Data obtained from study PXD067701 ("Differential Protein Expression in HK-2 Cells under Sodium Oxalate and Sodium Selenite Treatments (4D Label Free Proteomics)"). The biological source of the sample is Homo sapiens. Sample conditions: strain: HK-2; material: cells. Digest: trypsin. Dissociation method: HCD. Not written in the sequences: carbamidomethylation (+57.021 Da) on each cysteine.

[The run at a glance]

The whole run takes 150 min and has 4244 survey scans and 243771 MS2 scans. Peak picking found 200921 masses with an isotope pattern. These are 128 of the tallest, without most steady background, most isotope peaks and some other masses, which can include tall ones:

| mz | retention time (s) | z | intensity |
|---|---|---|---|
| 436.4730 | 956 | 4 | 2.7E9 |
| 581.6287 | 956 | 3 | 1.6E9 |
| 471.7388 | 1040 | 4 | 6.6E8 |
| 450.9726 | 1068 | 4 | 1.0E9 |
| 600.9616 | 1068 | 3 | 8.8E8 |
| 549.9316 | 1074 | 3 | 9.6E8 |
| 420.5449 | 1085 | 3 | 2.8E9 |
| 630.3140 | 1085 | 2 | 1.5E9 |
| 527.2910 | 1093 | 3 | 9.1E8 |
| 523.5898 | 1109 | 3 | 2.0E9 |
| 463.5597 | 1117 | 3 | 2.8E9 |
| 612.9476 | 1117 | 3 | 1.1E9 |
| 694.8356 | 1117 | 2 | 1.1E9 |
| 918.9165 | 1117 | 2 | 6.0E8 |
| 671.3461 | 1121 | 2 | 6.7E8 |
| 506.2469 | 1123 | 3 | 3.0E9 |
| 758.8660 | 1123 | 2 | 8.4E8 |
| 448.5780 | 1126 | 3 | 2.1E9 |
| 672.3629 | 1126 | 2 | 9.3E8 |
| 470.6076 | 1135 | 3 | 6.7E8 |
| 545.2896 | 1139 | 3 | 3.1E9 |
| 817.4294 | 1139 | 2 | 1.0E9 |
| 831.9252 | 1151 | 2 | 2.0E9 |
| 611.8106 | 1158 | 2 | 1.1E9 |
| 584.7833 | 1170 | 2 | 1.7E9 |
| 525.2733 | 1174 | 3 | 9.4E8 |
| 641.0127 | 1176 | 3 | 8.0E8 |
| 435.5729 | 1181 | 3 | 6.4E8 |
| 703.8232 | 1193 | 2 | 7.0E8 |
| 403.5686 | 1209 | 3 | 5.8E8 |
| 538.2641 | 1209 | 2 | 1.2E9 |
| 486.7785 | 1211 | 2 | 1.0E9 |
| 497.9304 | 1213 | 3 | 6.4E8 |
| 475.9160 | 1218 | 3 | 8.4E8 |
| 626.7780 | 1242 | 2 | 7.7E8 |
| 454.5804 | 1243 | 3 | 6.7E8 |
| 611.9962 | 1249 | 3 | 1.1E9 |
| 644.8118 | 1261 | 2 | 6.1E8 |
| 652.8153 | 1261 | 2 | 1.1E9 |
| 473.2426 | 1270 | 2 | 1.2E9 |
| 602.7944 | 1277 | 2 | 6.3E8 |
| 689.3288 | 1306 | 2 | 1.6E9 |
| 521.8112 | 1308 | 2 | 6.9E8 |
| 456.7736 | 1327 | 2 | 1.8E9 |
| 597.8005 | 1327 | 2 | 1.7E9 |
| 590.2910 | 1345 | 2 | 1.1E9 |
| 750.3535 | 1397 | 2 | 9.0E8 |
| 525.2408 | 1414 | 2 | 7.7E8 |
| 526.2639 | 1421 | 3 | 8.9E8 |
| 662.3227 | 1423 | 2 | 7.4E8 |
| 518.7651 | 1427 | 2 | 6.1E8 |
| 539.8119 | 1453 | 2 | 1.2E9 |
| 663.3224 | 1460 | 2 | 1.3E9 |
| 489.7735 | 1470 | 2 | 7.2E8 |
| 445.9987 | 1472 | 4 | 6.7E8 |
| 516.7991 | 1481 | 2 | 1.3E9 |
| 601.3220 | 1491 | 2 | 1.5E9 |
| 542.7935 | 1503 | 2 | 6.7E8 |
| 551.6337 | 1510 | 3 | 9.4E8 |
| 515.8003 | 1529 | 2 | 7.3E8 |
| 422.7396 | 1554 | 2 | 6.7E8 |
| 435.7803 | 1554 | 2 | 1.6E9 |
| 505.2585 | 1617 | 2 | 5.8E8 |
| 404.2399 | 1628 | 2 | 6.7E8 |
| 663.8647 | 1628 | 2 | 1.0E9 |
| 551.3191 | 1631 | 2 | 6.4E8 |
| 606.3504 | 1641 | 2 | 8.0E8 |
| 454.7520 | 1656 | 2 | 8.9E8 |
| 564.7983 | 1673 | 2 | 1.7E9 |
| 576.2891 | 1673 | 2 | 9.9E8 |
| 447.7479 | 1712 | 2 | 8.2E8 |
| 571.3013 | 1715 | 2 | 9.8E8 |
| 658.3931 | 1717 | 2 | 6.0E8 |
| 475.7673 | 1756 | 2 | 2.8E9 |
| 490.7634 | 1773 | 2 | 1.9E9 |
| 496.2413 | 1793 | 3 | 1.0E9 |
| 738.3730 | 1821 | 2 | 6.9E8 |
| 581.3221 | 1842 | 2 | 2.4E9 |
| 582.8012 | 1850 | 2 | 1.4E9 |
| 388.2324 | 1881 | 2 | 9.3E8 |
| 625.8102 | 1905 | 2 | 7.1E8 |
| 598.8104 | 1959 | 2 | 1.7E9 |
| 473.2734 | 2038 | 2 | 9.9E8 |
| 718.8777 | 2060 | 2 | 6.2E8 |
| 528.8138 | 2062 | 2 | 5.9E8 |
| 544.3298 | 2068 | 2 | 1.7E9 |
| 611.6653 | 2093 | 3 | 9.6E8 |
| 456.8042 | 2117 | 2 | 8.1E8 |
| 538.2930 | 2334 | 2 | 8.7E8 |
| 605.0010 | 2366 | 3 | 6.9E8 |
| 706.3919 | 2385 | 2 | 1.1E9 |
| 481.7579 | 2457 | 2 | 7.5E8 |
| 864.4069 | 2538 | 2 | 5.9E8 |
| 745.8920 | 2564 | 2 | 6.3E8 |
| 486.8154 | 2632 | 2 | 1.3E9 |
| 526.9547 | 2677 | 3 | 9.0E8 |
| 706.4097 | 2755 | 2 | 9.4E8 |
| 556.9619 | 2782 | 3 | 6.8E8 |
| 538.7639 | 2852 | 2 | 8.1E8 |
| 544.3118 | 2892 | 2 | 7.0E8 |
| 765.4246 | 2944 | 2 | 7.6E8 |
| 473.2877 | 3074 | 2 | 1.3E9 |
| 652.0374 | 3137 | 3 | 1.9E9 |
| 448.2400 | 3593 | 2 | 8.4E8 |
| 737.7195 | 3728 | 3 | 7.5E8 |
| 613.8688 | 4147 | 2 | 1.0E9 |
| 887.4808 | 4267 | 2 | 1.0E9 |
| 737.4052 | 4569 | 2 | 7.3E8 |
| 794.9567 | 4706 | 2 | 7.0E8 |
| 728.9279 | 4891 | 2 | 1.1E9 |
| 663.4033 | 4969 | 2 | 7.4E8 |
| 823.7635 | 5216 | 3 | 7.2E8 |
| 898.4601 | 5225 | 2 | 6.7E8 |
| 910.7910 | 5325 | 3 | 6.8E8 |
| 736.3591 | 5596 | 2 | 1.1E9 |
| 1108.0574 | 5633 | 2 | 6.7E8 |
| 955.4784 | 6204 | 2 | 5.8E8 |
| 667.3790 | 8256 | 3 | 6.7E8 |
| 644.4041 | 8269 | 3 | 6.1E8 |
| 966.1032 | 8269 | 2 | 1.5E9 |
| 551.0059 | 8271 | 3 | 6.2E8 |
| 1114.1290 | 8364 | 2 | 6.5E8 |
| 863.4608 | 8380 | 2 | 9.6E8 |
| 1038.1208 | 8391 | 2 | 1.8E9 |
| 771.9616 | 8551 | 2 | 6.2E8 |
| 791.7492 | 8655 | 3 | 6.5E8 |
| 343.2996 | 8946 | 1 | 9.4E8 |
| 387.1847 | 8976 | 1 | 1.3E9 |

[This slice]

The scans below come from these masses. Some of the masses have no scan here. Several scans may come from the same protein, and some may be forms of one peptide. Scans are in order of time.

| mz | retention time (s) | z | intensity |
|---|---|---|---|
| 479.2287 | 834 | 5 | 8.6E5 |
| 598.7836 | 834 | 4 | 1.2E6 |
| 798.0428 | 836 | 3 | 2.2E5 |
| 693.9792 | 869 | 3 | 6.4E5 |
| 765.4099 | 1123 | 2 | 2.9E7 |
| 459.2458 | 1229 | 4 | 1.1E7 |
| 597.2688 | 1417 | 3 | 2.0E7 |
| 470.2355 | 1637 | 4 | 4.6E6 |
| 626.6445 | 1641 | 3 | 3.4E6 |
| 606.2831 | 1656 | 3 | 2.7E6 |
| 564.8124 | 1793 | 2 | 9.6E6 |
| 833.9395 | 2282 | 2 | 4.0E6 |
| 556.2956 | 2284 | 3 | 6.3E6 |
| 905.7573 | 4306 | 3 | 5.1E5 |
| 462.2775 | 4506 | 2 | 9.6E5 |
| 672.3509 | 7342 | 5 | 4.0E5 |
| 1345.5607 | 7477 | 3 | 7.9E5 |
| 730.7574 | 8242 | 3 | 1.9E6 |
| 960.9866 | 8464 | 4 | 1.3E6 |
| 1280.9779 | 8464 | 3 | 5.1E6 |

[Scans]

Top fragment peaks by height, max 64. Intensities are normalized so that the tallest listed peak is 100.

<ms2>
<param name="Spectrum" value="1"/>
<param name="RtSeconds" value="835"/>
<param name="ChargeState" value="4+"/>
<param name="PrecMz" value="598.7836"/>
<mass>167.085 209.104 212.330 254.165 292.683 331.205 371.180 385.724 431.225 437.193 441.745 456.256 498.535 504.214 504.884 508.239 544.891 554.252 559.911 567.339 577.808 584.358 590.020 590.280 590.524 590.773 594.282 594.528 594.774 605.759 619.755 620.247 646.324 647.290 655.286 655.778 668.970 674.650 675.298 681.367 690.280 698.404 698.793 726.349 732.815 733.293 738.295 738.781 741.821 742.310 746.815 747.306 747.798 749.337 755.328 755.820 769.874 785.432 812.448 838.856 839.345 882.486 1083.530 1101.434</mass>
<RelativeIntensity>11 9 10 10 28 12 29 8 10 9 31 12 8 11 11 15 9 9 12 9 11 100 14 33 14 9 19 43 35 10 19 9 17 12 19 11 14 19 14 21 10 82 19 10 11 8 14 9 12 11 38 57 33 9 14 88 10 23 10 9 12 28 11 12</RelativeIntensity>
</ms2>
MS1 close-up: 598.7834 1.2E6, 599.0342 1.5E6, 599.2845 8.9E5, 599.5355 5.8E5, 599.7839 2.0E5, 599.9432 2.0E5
Proposed peptide: CPLHSCVSCHASNPSNPRPSK [almost certain, 99%]
From: Histone-lysine N-methyltransferase NSD2 (NSD2, O96028)
Peak assignments:
| m/z | ion |
|---|---|
| 331.205 | y3 |
| 584.358 | y5 |
| 292.683 | y5^2 |
| 698.404 | y6 |
| 785.432 | y7 |
| 882.486 | y8 |
| 441.745 | y8^2 |
| 577.808 | y11^2 |
| 646.324 | y12^2 |
| 431.225 | y12^3 |
| 726.349 | y13^2 |
| 769.874 | y14^2 |
| 674.650 | y18^3 |
| 371.180 | b3 |
| 508.239 | b4 |
| 1101.434 | b9 |
| 619.755 | b10^2 |
| 655.286 | b11^2 |
| 437.193 | b11^3 |
| 698.793 | b12^2 |
| 755.820 | b13^2 |
| 504.214 | b13^3 |
| 749.337 | b20^3 |
| 567.339 | y5-NH3 |
| 681.367 | y6-NH3 |
| 746.815 | b13-H2O^2 |
| 747.306 | b13-NH3^2 |
| 838.856 | b15-H2O^2 |
| 839.345 | b15-NH3^2 |
| 594.282 | precursor-H2O^4 |
| 594.528 | precursor-NH3^4 |
| 209.104 | HA internal |
| 254.165 | PR internal |
| 594.774 | precursor-NH3^4 13C |

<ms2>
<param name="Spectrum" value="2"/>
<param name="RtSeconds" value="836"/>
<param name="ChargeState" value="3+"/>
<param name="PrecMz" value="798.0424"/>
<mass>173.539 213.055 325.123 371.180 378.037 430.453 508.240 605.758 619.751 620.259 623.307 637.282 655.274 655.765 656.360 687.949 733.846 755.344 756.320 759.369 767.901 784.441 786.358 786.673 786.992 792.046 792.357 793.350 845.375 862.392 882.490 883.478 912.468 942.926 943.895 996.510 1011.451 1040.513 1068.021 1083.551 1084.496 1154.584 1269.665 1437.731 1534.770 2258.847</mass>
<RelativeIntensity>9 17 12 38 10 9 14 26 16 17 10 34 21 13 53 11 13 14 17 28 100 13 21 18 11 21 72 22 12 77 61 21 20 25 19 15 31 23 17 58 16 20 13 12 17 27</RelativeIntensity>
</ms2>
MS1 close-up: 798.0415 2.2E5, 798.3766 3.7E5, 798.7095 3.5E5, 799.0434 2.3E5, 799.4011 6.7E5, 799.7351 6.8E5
The same neutral mass as scan 1, in a different charge state and at about the same time. The peaks in common include scan 1's b3, b4, b10^2, b11^2 and y8.
Proposed peptide: CPLHSCVSCHASNPSNPRPSK [highly likely, 90%]
From: Histone-lysine N-methyltransferase NSD2 (NSD2, O96028)
Peak assignments:
| m/z | ion |
|---|---|
| 882.490 | y8 |
| 996.510 | y9 |
| 1083.551 | y10 |
| 1154.584 | y11 |
| 942.926 | y17^2 |
| 1011.451 | y18^2 |
| 371.180 | b3 |
| 508.240 | b4 |
| 619.751 | b10^2 |
| 655.274 | b11^2 |
| 792.357 | precursor-NH3^3 |

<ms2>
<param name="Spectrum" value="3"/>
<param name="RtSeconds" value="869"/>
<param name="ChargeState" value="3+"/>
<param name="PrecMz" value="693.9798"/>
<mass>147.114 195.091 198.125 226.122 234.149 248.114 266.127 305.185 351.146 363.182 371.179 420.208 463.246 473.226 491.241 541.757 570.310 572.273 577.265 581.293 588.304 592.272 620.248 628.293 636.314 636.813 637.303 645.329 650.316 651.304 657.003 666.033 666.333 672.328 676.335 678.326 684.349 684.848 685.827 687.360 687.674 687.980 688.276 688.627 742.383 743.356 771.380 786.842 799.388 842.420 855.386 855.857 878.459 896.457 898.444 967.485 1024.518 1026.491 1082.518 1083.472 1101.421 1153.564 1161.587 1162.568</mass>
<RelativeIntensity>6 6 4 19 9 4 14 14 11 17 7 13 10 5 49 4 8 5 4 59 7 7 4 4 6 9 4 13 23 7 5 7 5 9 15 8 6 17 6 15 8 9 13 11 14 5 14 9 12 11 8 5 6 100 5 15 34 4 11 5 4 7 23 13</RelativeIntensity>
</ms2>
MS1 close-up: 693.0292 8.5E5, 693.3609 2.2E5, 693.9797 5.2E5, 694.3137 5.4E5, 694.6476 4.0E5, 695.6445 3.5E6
Against scan 2, the neutral mass is about 312.19 Da lighter. Recurring here: scan 2's b3. Shifted by that mass, divided by the ion's charge: that scan's y8 to 570.310 (y5 here), y10 to 771.380 (y7 here), y17^2 to 786.842 (y14^2 here).
Proposed peptide: CPLHSCVSCHASNPSNPR [highly likely, 90%]
From: Histone-lysine N-methyltransferase NSD2 (NSD2, O96028)
Peak assignments:
| m/z | ion |
|---|---|
| 570.310 | y5 |
| 684.349 | y6 |
| 771.380 | y7 |
| 842.420 | y8 |
| 786.842 | y14^2 |
| 371.179 | b3 |
| 666.333 | y6-H2O |
| 577.265 | b5-H2O |

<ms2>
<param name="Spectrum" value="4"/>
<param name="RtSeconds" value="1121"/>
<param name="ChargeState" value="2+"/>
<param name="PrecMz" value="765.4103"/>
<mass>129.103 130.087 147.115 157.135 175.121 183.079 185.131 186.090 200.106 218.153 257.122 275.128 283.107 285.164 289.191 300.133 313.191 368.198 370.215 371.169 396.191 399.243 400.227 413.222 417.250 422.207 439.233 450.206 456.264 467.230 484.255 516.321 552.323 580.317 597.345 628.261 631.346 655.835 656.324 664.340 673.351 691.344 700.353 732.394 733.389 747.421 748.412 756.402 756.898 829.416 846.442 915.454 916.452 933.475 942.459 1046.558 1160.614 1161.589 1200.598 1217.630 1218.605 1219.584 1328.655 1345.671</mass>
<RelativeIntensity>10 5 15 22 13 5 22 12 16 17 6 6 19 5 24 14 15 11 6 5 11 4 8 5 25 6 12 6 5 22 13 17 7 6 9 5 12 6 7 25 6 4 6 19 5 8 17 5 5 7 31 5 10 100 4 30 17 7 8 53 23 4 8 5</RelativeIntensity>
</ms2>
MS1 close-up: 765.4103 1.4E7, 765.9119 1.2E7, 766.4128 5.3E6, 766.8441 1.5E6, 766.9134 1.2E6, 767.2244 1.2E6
Proposed peptide: IAQGNLSNTDVQAAK [almost certain, 99%]
From: Cytochrome b-c1 complex subunit 2, mitochondrial (UQCRC2, P22695)
Peak assignments:
| m/z | ion |
|---|---|
| 147.115 | y1 |
| 218.153 | y2 |
| 289.191 | y3 |
| 417.250 | y4 |
| 516.321 | y5 |
| 631.346 | y6 |
| 732.394 | y7 |
| 846.442 | y8 |
| 933.475 | y9 |
| 1046.558 | y10 |
| 1160.614 | y11 |
| 1217.630 | y12 |
| 1345.671 | y13 |
| 673.351 | y13^2 |
| 185.131 | b2 |
| 313.191 | b3 |
| 370.215 | b4 |
| 484.255 | b5 |
| 597.345 | b6 |
| 129.103 | y1-H2O |
| 130.087 | y1-NH3 |
| 399.243 | y4-H2O |
| 400.227 | y4-NH3 |
| 829.416 | y8-NH3 |
| 915.454 | y9-H2O |
| 916.452 | y9-NH3 |
| 1200.598 | y12-NH3 |
| 1328.655 | y13-NH3 |
| 664.340 | y13-H2O^2 |
| 700.353 | y14-NH3^2 |
| 467.230 | b5-NH3 |
| 580.317 | b6-NH3 |
| 157.135 | a2 |
| 456.264 | a5 |
| 756.402 | precursor-H2O^2 |
| 756.898 | precursor-NH3^2 |
| 186.090 | QG internal |
| 200.106 | AQ internal |
| 300.133 | QGN internal |
| 371.169 | AQGN internal |
| 413.222 | QGNL internal |

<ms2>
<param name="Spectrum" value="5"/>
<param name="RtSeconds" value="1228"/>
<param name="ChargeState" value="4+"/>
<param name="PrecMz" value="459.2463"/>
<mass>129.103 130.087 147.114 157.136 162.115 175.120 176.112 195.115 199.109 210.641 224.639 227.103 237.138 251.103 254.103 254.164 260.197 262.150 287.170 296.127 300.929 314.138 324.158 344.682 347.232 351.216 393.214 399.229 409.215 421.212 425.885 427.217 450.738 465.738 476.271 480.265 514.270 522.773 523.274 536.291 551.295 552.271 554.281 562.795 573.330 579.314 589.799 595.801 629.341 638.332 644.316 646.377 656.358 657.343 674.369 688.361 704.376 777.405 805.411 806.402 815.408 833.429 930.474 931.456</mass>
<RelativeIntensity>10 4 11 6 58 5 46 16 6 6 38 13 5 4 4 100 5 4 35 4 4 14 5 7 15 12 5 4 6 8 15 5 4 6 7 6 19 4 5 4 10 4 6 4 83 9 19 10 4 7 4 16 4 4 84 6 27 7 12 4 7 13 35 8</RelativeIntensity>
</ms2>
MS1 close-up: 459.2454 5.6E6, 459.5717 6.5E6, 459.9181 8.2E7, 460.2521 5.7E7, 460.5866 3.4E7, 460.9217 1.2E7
Proposed peptide: NPQTHVIENLHAAAYR [more likely than not, 80%]
From: Cytochrome b-c1 complex subunit 2, mitochondrial (UQCRC2, P22695), if the peptide is right
Peak assignments:
| m/z | ion |
|---|---|
| 175.120 | y1 |
| 409.215 | y3 |
| 480.265 | y4 |
| 551.295 | y5 |
| 688.361 | y6 |
| 344.682 | y6^2 |
| 522.773 | y9^2 |
| 579.314 | y10^2 |
| 704.376 | b13-H2O^2 |
| 523.274 | y9^2 13C |

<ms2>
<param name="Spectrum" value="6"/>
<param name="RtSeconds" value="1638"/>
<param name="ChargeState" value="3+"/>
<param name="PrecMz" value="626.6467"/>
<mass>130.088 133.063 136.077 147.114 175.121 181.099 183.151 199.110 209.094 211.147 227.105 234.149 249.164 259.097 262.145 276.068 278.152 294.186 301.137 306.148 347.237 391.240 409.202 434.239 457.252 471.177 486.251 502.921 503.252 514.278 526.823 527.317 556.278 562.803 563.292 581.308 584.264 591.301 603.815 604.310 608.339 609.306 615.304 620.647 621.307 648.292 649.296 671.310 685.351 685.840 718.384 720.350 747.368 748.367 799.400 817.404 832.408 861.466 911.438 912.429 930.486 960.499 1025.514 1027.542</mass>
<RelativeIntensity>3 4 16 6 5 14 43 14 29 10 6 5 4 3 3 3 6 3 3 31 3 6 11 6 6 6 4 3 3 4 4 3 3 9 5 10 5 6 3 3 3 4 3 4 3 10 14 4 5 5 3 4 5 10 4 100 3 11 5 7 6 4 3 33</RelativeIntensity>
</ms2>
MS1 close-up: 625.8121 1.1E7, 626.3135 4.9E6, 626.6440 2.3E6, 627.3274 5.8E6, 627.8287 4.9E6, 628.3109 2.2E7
Proposed peptide: EELHYFVQNHFTSAR [about even, 55%]
From: Cytochrome b-c1 complex subunit 2, mitochondrial (UQCRC2, P22695), if the peptide is right
Peak assignments:
| m/z | ion |
|---|---|
| 175.121 | y1 |
| 434.239 | y4 |
| 581.308 | y5 |
| 832.408 | y7 |
| 603.815 | y10^2 |
| 685.351 | y11^2 |
| 259.097 | b2 |
| 649.296 | b10^2 |
| 563.292 | y5-H2O |
| 620.647 | precursor-H2O^3 |
| 136.077 | Imm-Y |

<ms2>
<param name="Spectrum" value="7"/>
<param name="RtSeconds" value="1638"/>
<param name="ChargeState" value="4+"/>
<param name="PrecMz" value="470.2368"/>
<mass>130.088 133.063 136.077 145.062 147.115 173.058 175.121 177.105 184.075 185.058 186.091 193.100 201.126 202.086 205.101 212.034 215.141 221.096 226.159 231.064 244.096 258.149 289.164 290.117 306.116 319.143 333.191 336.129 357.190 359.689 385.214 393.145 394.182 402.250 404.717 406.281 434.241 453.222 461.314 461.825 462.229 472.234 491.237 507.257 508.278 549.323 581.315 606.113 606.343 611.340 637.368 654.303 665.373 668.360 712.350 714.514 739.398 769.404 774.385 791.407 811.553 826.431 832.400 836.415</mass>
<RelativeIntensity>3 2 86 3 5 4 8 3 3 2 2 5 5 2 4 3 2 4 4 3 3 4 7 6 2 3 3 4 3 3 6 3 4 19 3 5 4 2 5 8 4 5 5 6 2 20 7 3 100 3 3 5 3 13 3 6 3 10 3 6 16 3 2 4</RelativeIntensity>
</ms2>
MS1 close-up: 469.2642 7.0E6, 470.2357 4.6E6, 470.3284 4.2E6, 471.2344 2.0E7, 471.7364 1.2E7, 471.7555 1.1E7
Proposed peptide: EELHYFVQNHFTSAR [more likely than not, 80%]
From: Cytochrome b-c1 complex subunit 2, mitochondrial (UQCRC2, P22695), if the peptide is right
Peak assignments:
| m/z | ion |
|---|---|
| 175.121 | y1 |
| 333.191 | y3 |
| 434.241 | y4 |
| 581.315 | y5 |
| 359.689 | y6^2 |
| 136.077 | Imm-Y |

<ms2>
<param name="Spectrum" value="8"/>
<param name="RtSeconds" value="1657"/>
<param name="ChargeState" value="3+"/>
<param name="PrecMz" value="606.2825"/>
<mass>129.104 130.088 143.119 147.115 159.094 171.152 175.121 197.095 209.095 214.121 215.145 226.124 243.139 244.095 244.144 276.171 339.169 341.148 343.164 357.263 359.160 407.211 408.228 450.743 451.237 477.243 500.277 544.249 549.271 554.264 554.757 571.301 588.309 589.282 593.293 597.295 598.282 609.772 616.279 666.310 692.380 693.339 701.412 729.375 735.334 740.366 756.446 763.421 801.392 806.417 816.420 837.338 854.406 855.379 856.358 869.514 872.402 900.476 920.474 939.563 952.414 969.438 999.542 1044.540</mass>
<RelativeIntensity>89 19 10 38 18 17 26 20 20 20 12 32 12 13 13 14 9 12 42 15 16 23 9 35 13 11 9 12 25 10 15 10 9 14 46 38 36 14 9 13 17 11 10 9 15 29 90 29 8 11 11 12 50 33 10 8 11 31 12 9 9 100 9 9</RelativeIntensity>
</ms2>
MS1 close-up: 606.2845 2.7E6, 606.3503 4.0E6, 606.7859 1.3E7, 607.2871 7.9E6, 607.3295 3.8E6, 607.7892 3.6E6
Proposed peptide: ENLELMSQHGCNAWK [highly likely, 90%]
From: Pre-mRNA-splicing factor SPF27 (BCAS2, O75934)
Peak assignments:
| m/z | ion |
|---|---|
| 147.115 | y1 |
| 735.334 | y6 |
| 872.402 | y7 |
| 544.249 | y9^2 |
| 609.772 | y10^2 |
| 666.310 | y11^2 |
| 244.095 | b2 |
| 129.104 | y1-H2O |
| 130.088 | y1-NH3 |
| 855.379 | y7-NH3 |
| 339.169 | b3-H2O |
| 159.094 | Imm-W |

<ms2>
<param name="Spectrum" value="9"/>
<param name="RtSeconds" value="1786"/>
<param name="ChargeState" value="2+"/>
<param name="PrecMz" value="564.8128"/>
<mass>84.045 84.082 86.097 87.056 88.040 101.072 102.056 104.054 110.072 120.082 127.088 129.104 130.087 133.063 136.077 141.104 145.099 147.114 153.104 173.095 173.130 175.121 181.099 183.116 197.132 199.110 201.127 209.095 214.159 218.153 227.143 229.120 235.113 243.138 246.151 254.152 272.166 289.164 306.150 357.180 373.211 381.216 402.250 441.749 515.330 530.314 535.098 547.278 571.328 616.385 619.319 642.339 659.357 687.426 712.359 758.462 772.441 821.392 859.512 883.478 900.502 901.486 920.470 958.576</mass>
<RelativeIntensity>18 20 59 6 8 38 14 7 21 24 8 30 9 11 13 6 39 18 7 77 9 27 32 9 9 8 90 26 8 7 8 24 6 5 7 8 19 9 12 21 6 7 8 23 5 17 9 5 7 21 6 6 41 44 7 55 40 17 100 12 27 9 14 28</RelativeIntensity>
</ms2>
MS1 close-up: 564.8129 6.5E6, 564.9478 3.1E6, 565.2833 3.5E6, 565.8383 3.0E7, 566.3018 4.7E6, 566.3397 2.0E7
Proposed peptide: DIQIEQLNR [almost certain, 99%]
From: Prefoldin subunit 1 (PFDN1, O60925)
Peak assignments:
| m/z | ion |
|---|---|
| 175.121 | y1 |
| 289.164 | y2 |
| 402.250 | y3 |
| 530.314 | y4 |
| 659.357 | y5 |
| 772.441 | y6 |
| 900.502 | y7 |
| 229.120 | b2 |
| 357.180 | b3 |
| 883.478 | y7-NH3 |
| 441.749 | y7-H2O^2 |
| 88.040 | a1 |
| 201.127 | a2 |
| 84.045 | Imm-E-H2O |
| 86.097 | Imm-L/I |
| 87.056 | Imm-N |
| 101.072 | Imm-Q |
| 102.056 | Imm-E |

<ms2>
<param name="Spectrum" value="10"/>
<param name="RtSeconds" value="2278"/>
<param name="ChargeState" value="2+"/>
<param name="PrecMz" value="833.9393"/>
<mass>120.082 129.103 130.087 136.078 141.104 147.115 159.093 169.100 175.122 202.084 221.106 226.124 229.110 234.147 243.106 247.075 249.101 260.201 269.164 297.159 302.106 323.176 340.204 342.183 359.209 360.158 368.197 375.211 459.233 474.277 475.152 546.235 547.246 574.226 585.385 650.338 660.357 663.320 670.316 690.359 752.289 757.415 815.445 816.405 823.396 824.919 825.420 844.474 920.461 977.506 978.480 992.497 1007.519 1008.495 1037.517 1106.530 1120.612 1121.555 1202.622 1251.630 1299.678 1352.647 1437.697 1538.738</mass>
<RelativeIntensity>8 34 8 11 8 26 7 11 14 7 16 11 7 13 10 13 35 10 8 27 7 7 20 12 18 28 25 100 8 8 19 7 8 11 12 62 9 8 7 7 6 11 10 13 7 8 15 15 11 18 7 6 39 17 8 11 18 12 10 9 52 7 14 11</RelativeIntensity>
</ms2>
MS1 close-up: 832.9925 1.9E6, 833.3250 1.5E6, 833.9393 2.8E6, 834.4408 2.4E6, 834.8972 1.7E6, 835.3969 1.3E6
Proposed peptide: APAGAPPQPQDLEFTK [highly likely, 85%]
From: Cytochrome b-c1 complex subunit 2, mitochondrial (UQCRC2, P22695)
Peak assignments:
| m/z | ion |
|---|---|
| 147.115 | y1 |
| 977.506 | y8 |
| 1202.622 | y10 |
| 1299.678 | y11 |
| 650.338 | y11^2 |
| 169.100 | b2 |
| 297.159 | b4 |
| 368.197 | b5 |
| 690.359 | b8 |
| 129.103 | y1-H2O |
| 130.087 | y1-NH3 |
| 141.104 | a2 |
| 269.164 | a4 |
| 340.204 | a5 |
| 825.420 | precursor-NH3^2 |
| 323.176 | PPQ internal |
| 663.320 | PPQPQD internal |
| 120.082 | Imm-F |

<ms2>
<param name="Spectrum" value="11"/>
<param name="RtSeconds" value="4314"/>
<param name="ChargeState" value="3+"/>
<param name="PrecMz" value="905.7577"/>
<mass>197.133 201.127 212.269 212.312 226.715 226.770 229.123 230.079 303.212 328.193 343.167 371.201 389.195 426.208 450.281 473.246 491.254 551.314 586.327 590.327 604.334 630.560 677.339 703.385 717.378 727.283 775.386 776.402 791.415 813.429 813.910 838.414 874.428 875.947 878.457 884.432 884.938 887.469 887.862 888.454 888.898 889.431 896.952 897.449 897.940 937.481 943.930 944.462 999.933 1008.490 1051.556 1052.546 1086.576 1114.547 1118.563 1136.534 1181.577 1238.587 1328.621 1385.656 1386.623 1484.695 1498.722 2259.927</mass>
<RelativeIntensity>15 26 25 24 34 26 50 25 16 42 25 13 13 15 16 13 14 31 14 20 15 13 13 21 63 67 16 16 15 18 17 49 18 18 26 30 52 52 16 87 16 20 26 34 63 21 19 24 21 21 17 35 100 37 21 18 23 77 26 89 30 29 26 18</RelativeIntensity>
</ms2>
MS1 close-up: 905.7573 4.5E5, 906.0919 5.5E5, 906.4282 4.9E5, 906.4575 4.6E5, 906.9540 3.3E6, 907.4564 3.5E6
Proposed peptide: NDITAWQECVNNSMAQ(deam)LEHQAVR [less likely, 30%]; else NDITAWQECVNNSMAQLEHQ(deam)AVR [less likely, 20%]; else NDITAWQECVN(deam)NSMAQLEHQAVR [less likely, 10%]; else NDITAWQECVNN(deam)SMAQLEHQAVR [less likely, 5%]
The doubt is over which residue is modified.
From: Pre-mRNA-splicing factor SPF27 (BCAS2, O75934), if the peptide is right
Peak assignments (top candidate):
| m/z | ion |
|---|---|
| 491.254 | y8^2 |
| 1052.546 | y9 |
| 1498.722 | y13 |
| 943.930 | y16^2 |
| 1136.534 | y19^2 |
| 230.079 | b2 |
| 343.167 | b3 |
| 328.193 | y3-NH3 |
| 426.208 | b4-H2O |

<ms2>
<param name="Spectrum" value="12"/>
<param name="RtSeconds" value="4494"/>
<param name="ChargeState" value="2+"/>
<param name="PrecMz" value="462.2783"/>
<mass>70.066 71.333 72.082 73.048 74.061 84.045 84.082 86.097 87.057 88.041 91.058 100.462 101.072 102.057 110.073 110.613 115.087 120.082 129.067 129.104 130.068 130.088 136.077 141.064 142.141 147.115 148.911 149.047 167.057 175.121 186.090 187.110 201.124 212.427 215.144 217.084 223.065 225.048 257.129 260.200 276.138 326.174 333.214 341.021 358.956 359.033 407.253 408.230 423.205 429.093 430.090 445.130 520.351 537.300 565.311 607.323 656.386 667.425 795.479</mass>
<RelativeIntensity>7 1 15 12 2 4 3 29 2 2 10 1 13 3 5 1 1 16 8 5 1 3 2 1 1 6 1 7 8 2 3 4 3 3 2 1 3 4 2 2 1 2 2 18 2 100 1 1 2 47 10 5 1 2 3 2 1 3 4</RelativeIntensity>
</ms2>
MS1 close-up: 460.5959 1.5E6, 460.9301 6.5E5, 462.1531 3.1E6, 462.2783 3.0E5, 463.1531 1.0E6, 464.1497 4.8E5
Proposed peptide: GAGAFFILK [more likely than not, 80%]
From: Distal membrane-arm assembly complex protein 2 (DMAC2, Q9NW81), if the peptide is right
Peak assignments:
| m/z | ion |
|---|---|
| 147.115 | y1 |
| 260.200 | y2 |
| 520.351 | y4 |
| 667.425 | y5 |
| 795.479 | y7 |
| 129.067 | b2 |
| 186.090 | b3 |
| 257.129 | b4 |
| 129.104 | y1-H2O |
| 130.088 | y1-NH3 |
| 101.072 | a2 |
| 276.138 | GAF internal |
| 408.230 | FFI internal |
| 423.205 | GAFF internal |
| 84.082 | Imm-K-NH3 |
| 86.097 | Imm-L/I |
| 120.082 | Imm-F |

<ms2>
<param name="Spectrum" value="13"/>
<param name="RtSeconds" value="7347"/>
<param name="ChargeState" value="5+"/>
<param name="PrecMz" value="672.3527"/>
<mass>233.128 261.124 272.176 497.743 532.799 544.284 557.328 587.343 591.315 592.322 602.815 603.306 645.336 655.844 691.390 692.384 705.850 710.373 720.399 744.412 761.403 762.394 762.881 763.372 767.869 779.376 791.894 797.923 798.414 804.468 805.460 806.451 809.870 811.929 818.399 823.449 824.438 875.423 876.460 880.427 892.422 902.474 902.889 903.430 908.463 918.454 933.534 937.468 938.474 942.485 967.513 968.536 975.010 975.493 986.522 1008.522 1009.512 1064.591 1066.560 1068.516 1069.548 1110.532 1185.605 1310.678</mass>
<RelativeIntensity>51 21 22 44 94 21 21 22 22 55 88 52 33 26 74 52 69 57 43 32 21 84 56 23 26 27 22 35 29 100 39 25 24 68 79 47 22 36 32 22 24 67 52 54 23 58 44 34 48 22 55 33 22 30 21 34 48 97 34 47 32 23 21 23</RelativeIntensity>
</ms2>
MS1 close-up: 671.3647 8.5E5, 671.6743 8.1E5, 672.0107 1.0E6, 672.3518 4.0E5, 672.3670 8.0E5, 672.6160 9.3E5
Proposed peptide: LSAMHGLIMGGLEVISITDNTPIPHN(deam)GCRPR [highly likely, 85%]
From: Small ribosomal subunit protein uS11m (MRPS11, P82912)
Peak assignments:
| m/z | ion |
|---|---|
| 272.176 | y2 |
| 645.336 | y5 |
| 497.743 | y8^2 |
| 602.815 | y10^2 |
| 767.869 | y13^2 |
| 818.399 | y14^2 |
| 918.454 | y16^2 |
| 975.010 | y17^2 |
| 710.373 | b7 |
| 823.449 | b8 |
| 591.315 | b12^2 |
| 1310.678 | b13 |
| 655.844 | b13^2 |
| 809.870 | y14-NH3^2 |
| 805.460 | b8-H2O |

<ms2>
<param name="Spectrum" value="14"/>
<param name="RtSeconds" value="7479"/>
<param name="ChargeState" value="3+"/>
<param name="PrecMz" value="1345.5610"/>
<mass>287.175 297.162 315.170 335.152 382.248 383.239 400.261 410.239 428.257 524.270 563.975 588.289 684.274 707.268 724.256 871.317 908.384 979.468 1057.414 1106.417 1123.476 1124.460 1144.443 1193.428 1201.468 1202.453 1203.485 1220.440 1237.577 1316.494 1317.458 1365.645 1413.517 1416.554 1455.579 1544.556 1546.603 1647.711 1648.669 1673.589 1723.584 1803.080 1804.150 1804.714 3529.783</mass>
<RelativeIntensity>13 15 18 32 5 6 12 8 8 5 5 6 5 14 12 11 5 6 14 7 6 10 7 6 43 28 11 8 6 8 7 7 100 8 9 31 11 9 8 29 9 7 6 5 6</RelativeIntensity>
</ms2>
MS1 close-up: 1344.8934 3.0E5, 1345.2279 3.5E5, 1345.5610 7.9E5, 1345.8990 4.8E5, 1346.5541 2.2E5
Proposed peptide: GGSLLCCESCPAAFHPDCLNIEMPDGSWFCNDCR picked at isotope +2 [about even, 60%]; else GGSLLCCESCPAAFHPDCLN(deam)IEMPDGSWFCNDCR picked at isotope +1 [less likely, 30%]
Deamidation and a 13C precursor both add about 1 Da.
From: Histone-lysine N-methyltransferase NSD2 (NSD2, O96028)
Peak assignments (top candidate):
| m/z | ion |
|---|---|
| 335.152 | y2 |
| 724.256 | y5 |
| 871.317 | y6 |
| 1057.414 | y7 |
| 1144.443 | y8 |
| 1201.468 | y9 |
| 1316.494 | y10 |
| 1413.517 | y11 |
| 707.268 | y11^2 |
| 1544.556 | y12 |
| 1673.589 | y13 |
| 315.170 | b4 |
| 428.257 | b5 |
| 588.289 | b6 |
| 1647.711 | b15 |
| 1416.554 | b25^2 |
| 297.162 | b4-H2O |
| 410.239 | b5-H2O |
| 1106.417 | b10-H2O |
| 1203.485 | b11-H2O |
| 287.175 | a4 |
| 400.261 | a5 |
| 524.270 | PAAFH internal |

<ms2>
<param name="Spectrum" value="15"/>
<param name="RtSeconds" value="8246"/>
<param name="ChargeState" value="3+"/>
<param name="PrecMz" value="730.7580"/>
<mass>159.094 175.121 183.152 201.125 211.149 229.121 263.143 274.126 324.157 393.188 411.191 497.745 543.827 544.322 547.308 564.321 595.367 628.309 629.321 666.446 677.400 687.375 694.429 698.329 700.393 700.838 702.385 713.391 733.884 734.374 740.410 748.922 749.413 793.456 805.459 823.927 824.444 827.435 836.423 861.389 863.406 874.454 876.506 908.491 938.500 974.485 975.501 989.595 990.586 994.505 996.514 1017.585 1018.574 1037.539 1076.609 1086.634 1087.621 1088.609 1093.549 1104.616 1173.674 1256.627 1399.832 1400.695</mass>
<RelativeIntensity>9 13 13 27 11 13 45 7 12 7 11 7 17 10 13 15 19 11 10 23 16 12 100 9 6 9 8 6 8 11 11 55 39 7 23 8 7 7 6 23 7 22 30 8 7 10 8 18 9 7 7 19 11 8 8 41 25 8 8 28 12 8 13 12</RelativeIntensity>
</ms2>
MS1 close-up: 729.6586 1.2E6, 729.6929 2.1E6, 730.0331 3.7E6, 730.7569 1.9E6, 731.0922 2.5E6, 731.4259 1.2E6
Proposed peptide: RPVELVPPESPLAQLFLER [almost certain, 99%]
From: Ankyrin repeat and SOCS box protein 9 (ASB9, Q96DX5)
Peak assignments:
| m/z | ion |
|---|---|
| 175.121 | y1 |
| 564.321 | y4 |
| 677.400 | y5 |
| 805.459 | y6 |
| 876.506 | y7 |
| 989.595 | y8 |
| 1086.634 | y9 |
| 543.827 | y9^2 |
| 1173.674 | y10 |
| 700.393 | y12^2 |
| 748.922 | y13^2 |
| 595.367 | b5 |
| 694.429 | b6 |
| 1017.585 | b9 |
| 1104.616 | b10 |
| 740.410 | y13-NH3^2 |
| 183.152 | PL-CO internal |
| 201.125 | VE-CO internal |
| 211.149 | PL internal |
| 229.121 | VE internal |
| 324.157 | PPE internal |
| 411.191 | PPES internal |

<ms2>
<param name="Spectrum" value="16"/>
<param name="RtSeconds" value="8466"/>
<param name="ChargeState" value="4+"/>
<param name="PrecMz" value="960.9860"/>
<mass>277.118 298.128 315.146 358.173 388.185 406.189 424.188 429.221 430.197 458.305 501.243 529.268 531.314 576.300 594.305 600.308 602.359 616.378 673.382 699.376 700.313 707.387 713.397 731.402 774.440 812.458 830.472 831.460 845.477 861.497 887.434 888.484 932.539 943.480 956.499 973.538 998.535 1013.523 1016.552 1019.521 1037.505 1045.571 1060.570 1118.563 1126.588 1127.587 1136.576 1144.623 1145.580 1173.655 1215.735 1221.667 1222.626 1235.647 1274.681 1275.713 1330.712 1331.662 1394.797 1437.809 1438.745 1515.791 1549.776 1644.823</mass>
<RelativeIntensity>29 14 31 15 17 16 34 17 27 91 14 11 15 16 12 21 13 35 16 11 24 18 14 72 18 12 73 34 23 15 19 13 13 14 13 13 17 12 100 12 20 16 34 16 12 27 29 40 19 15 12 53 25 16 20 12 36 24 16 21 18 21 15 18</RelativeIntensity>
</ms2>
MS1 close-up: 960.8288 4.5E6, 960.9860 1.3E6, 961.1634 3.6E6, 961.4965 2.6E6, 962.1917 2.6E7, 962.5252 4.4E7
Proposed peptide: ATQQPFDVSAFNASYSDSGLFGIYTISQATAAGDVIK [highly likely, 90%]
From: Cytochrome b-c1 complex subunit 2, mitochondrial (UQCRC2, P22695)
Peak assignments:
| m/z | ion |
|---|---|
| 531.314 | y5 |
| 602.359 | y6 |
| 673.382 | y7 |
| 774.440 | y8 |
| 845.477 | y9 |
| 973.538 | y10 |
| 1060.570 | y11 |
| 1173.655 | y12 |
| 887.434 | b8 |
| 956.499 | y10-NH3 |

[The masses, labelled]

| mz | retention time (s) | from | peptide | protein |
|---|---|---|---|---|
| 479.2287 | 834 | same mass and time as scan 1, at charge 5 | CPLHSCVSCHASNPSNPRPSK | NSD2 |
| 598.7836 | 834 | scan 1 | CPLHSCVSCHASNPSNPRPSK | NSD2 |
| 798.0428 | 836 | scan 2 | CPLHSCVSCHASNPSNPRPSK | NSD2 |
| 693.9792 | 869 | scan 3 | CPLHSCVSCHASNPSNPR | NSD2 |
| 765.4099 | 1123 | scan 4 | IAQGNLSNTDVQAAK | UQCRC2 |
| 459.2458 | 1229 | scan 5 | NPQTHVIENLHAAAYR (uncertain) | UQCRC2, if the peptide is right |
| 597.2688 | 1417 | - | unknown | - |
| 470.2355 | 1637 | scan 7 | EELHYFVQNHFTSAR (uncertain) | UQCRC2, if the peptide is right |
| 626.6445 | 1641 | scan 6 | EELHYFVQNHFTSAR (uncertain) | UQCRC2, if the peptide is right |
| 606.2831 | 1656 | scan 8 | ENLELMSQHGCNAWK | BCAS2 |
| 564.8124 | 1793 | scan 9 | DIQIEQLNR | PFDN1 |
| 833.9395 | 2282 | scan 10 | APAGAPPQPQDLEFTK | UQCRC2 |
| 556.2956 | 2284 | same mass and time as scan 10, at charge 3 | APAGAPPQPQDLEFTK | UQCRC2 |
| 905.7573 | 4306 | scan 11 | NDITAWQECVNNSMAQ(deam)LEHQAVR (only a guess) | BCAS2, if the peptide is right |
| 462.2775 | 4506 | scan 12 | GAGAFFILK (uncertain) | DMAC2, if the peptide is right |
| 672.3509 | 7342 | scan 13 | LSAMHGLIMGGLEVISITDNTPIPHN(deam)GCRPR | MRPS11 |
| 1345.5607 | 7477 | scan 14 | GGSLLCCESCPAAFHPDCLNIEMPDGSWFCNDCR picked at isotope +2 (uncertain) | NSD2 |
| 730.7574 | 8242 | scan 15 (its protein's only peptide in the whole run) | RPVELVPPESPLAQLFLER | ASB9 (rests on one peptide) |
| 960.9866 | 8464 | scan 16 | ATQQPFDVSAFNASYSDSGLFGIYTISQATAAGDVIK | UQCRC2 |
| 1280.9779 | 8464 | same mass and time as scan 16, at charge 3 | ATQQPFDVSAFNASYSDSGLFGIYTISQATAAGDVIK | UQCRC2 |

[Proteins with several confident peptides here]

- Scans 1, 2, 3 and 14: 3 peptides of Histone-lysine N-methyltransferase NSD2 (NSD2, O96028). These scans cover residues 759-779 and 840-873 of its 1365 residues.
- Scans 4, 10 and 16: 3 peptides of Cytochrome b-c1 complex subunit 2, mitochondrial (UQCRC2, P22695). These scans cover residues 27-42, 316-352 and 361-375 of its 453 residues. Scans 5, 6 and 7 may belong here too.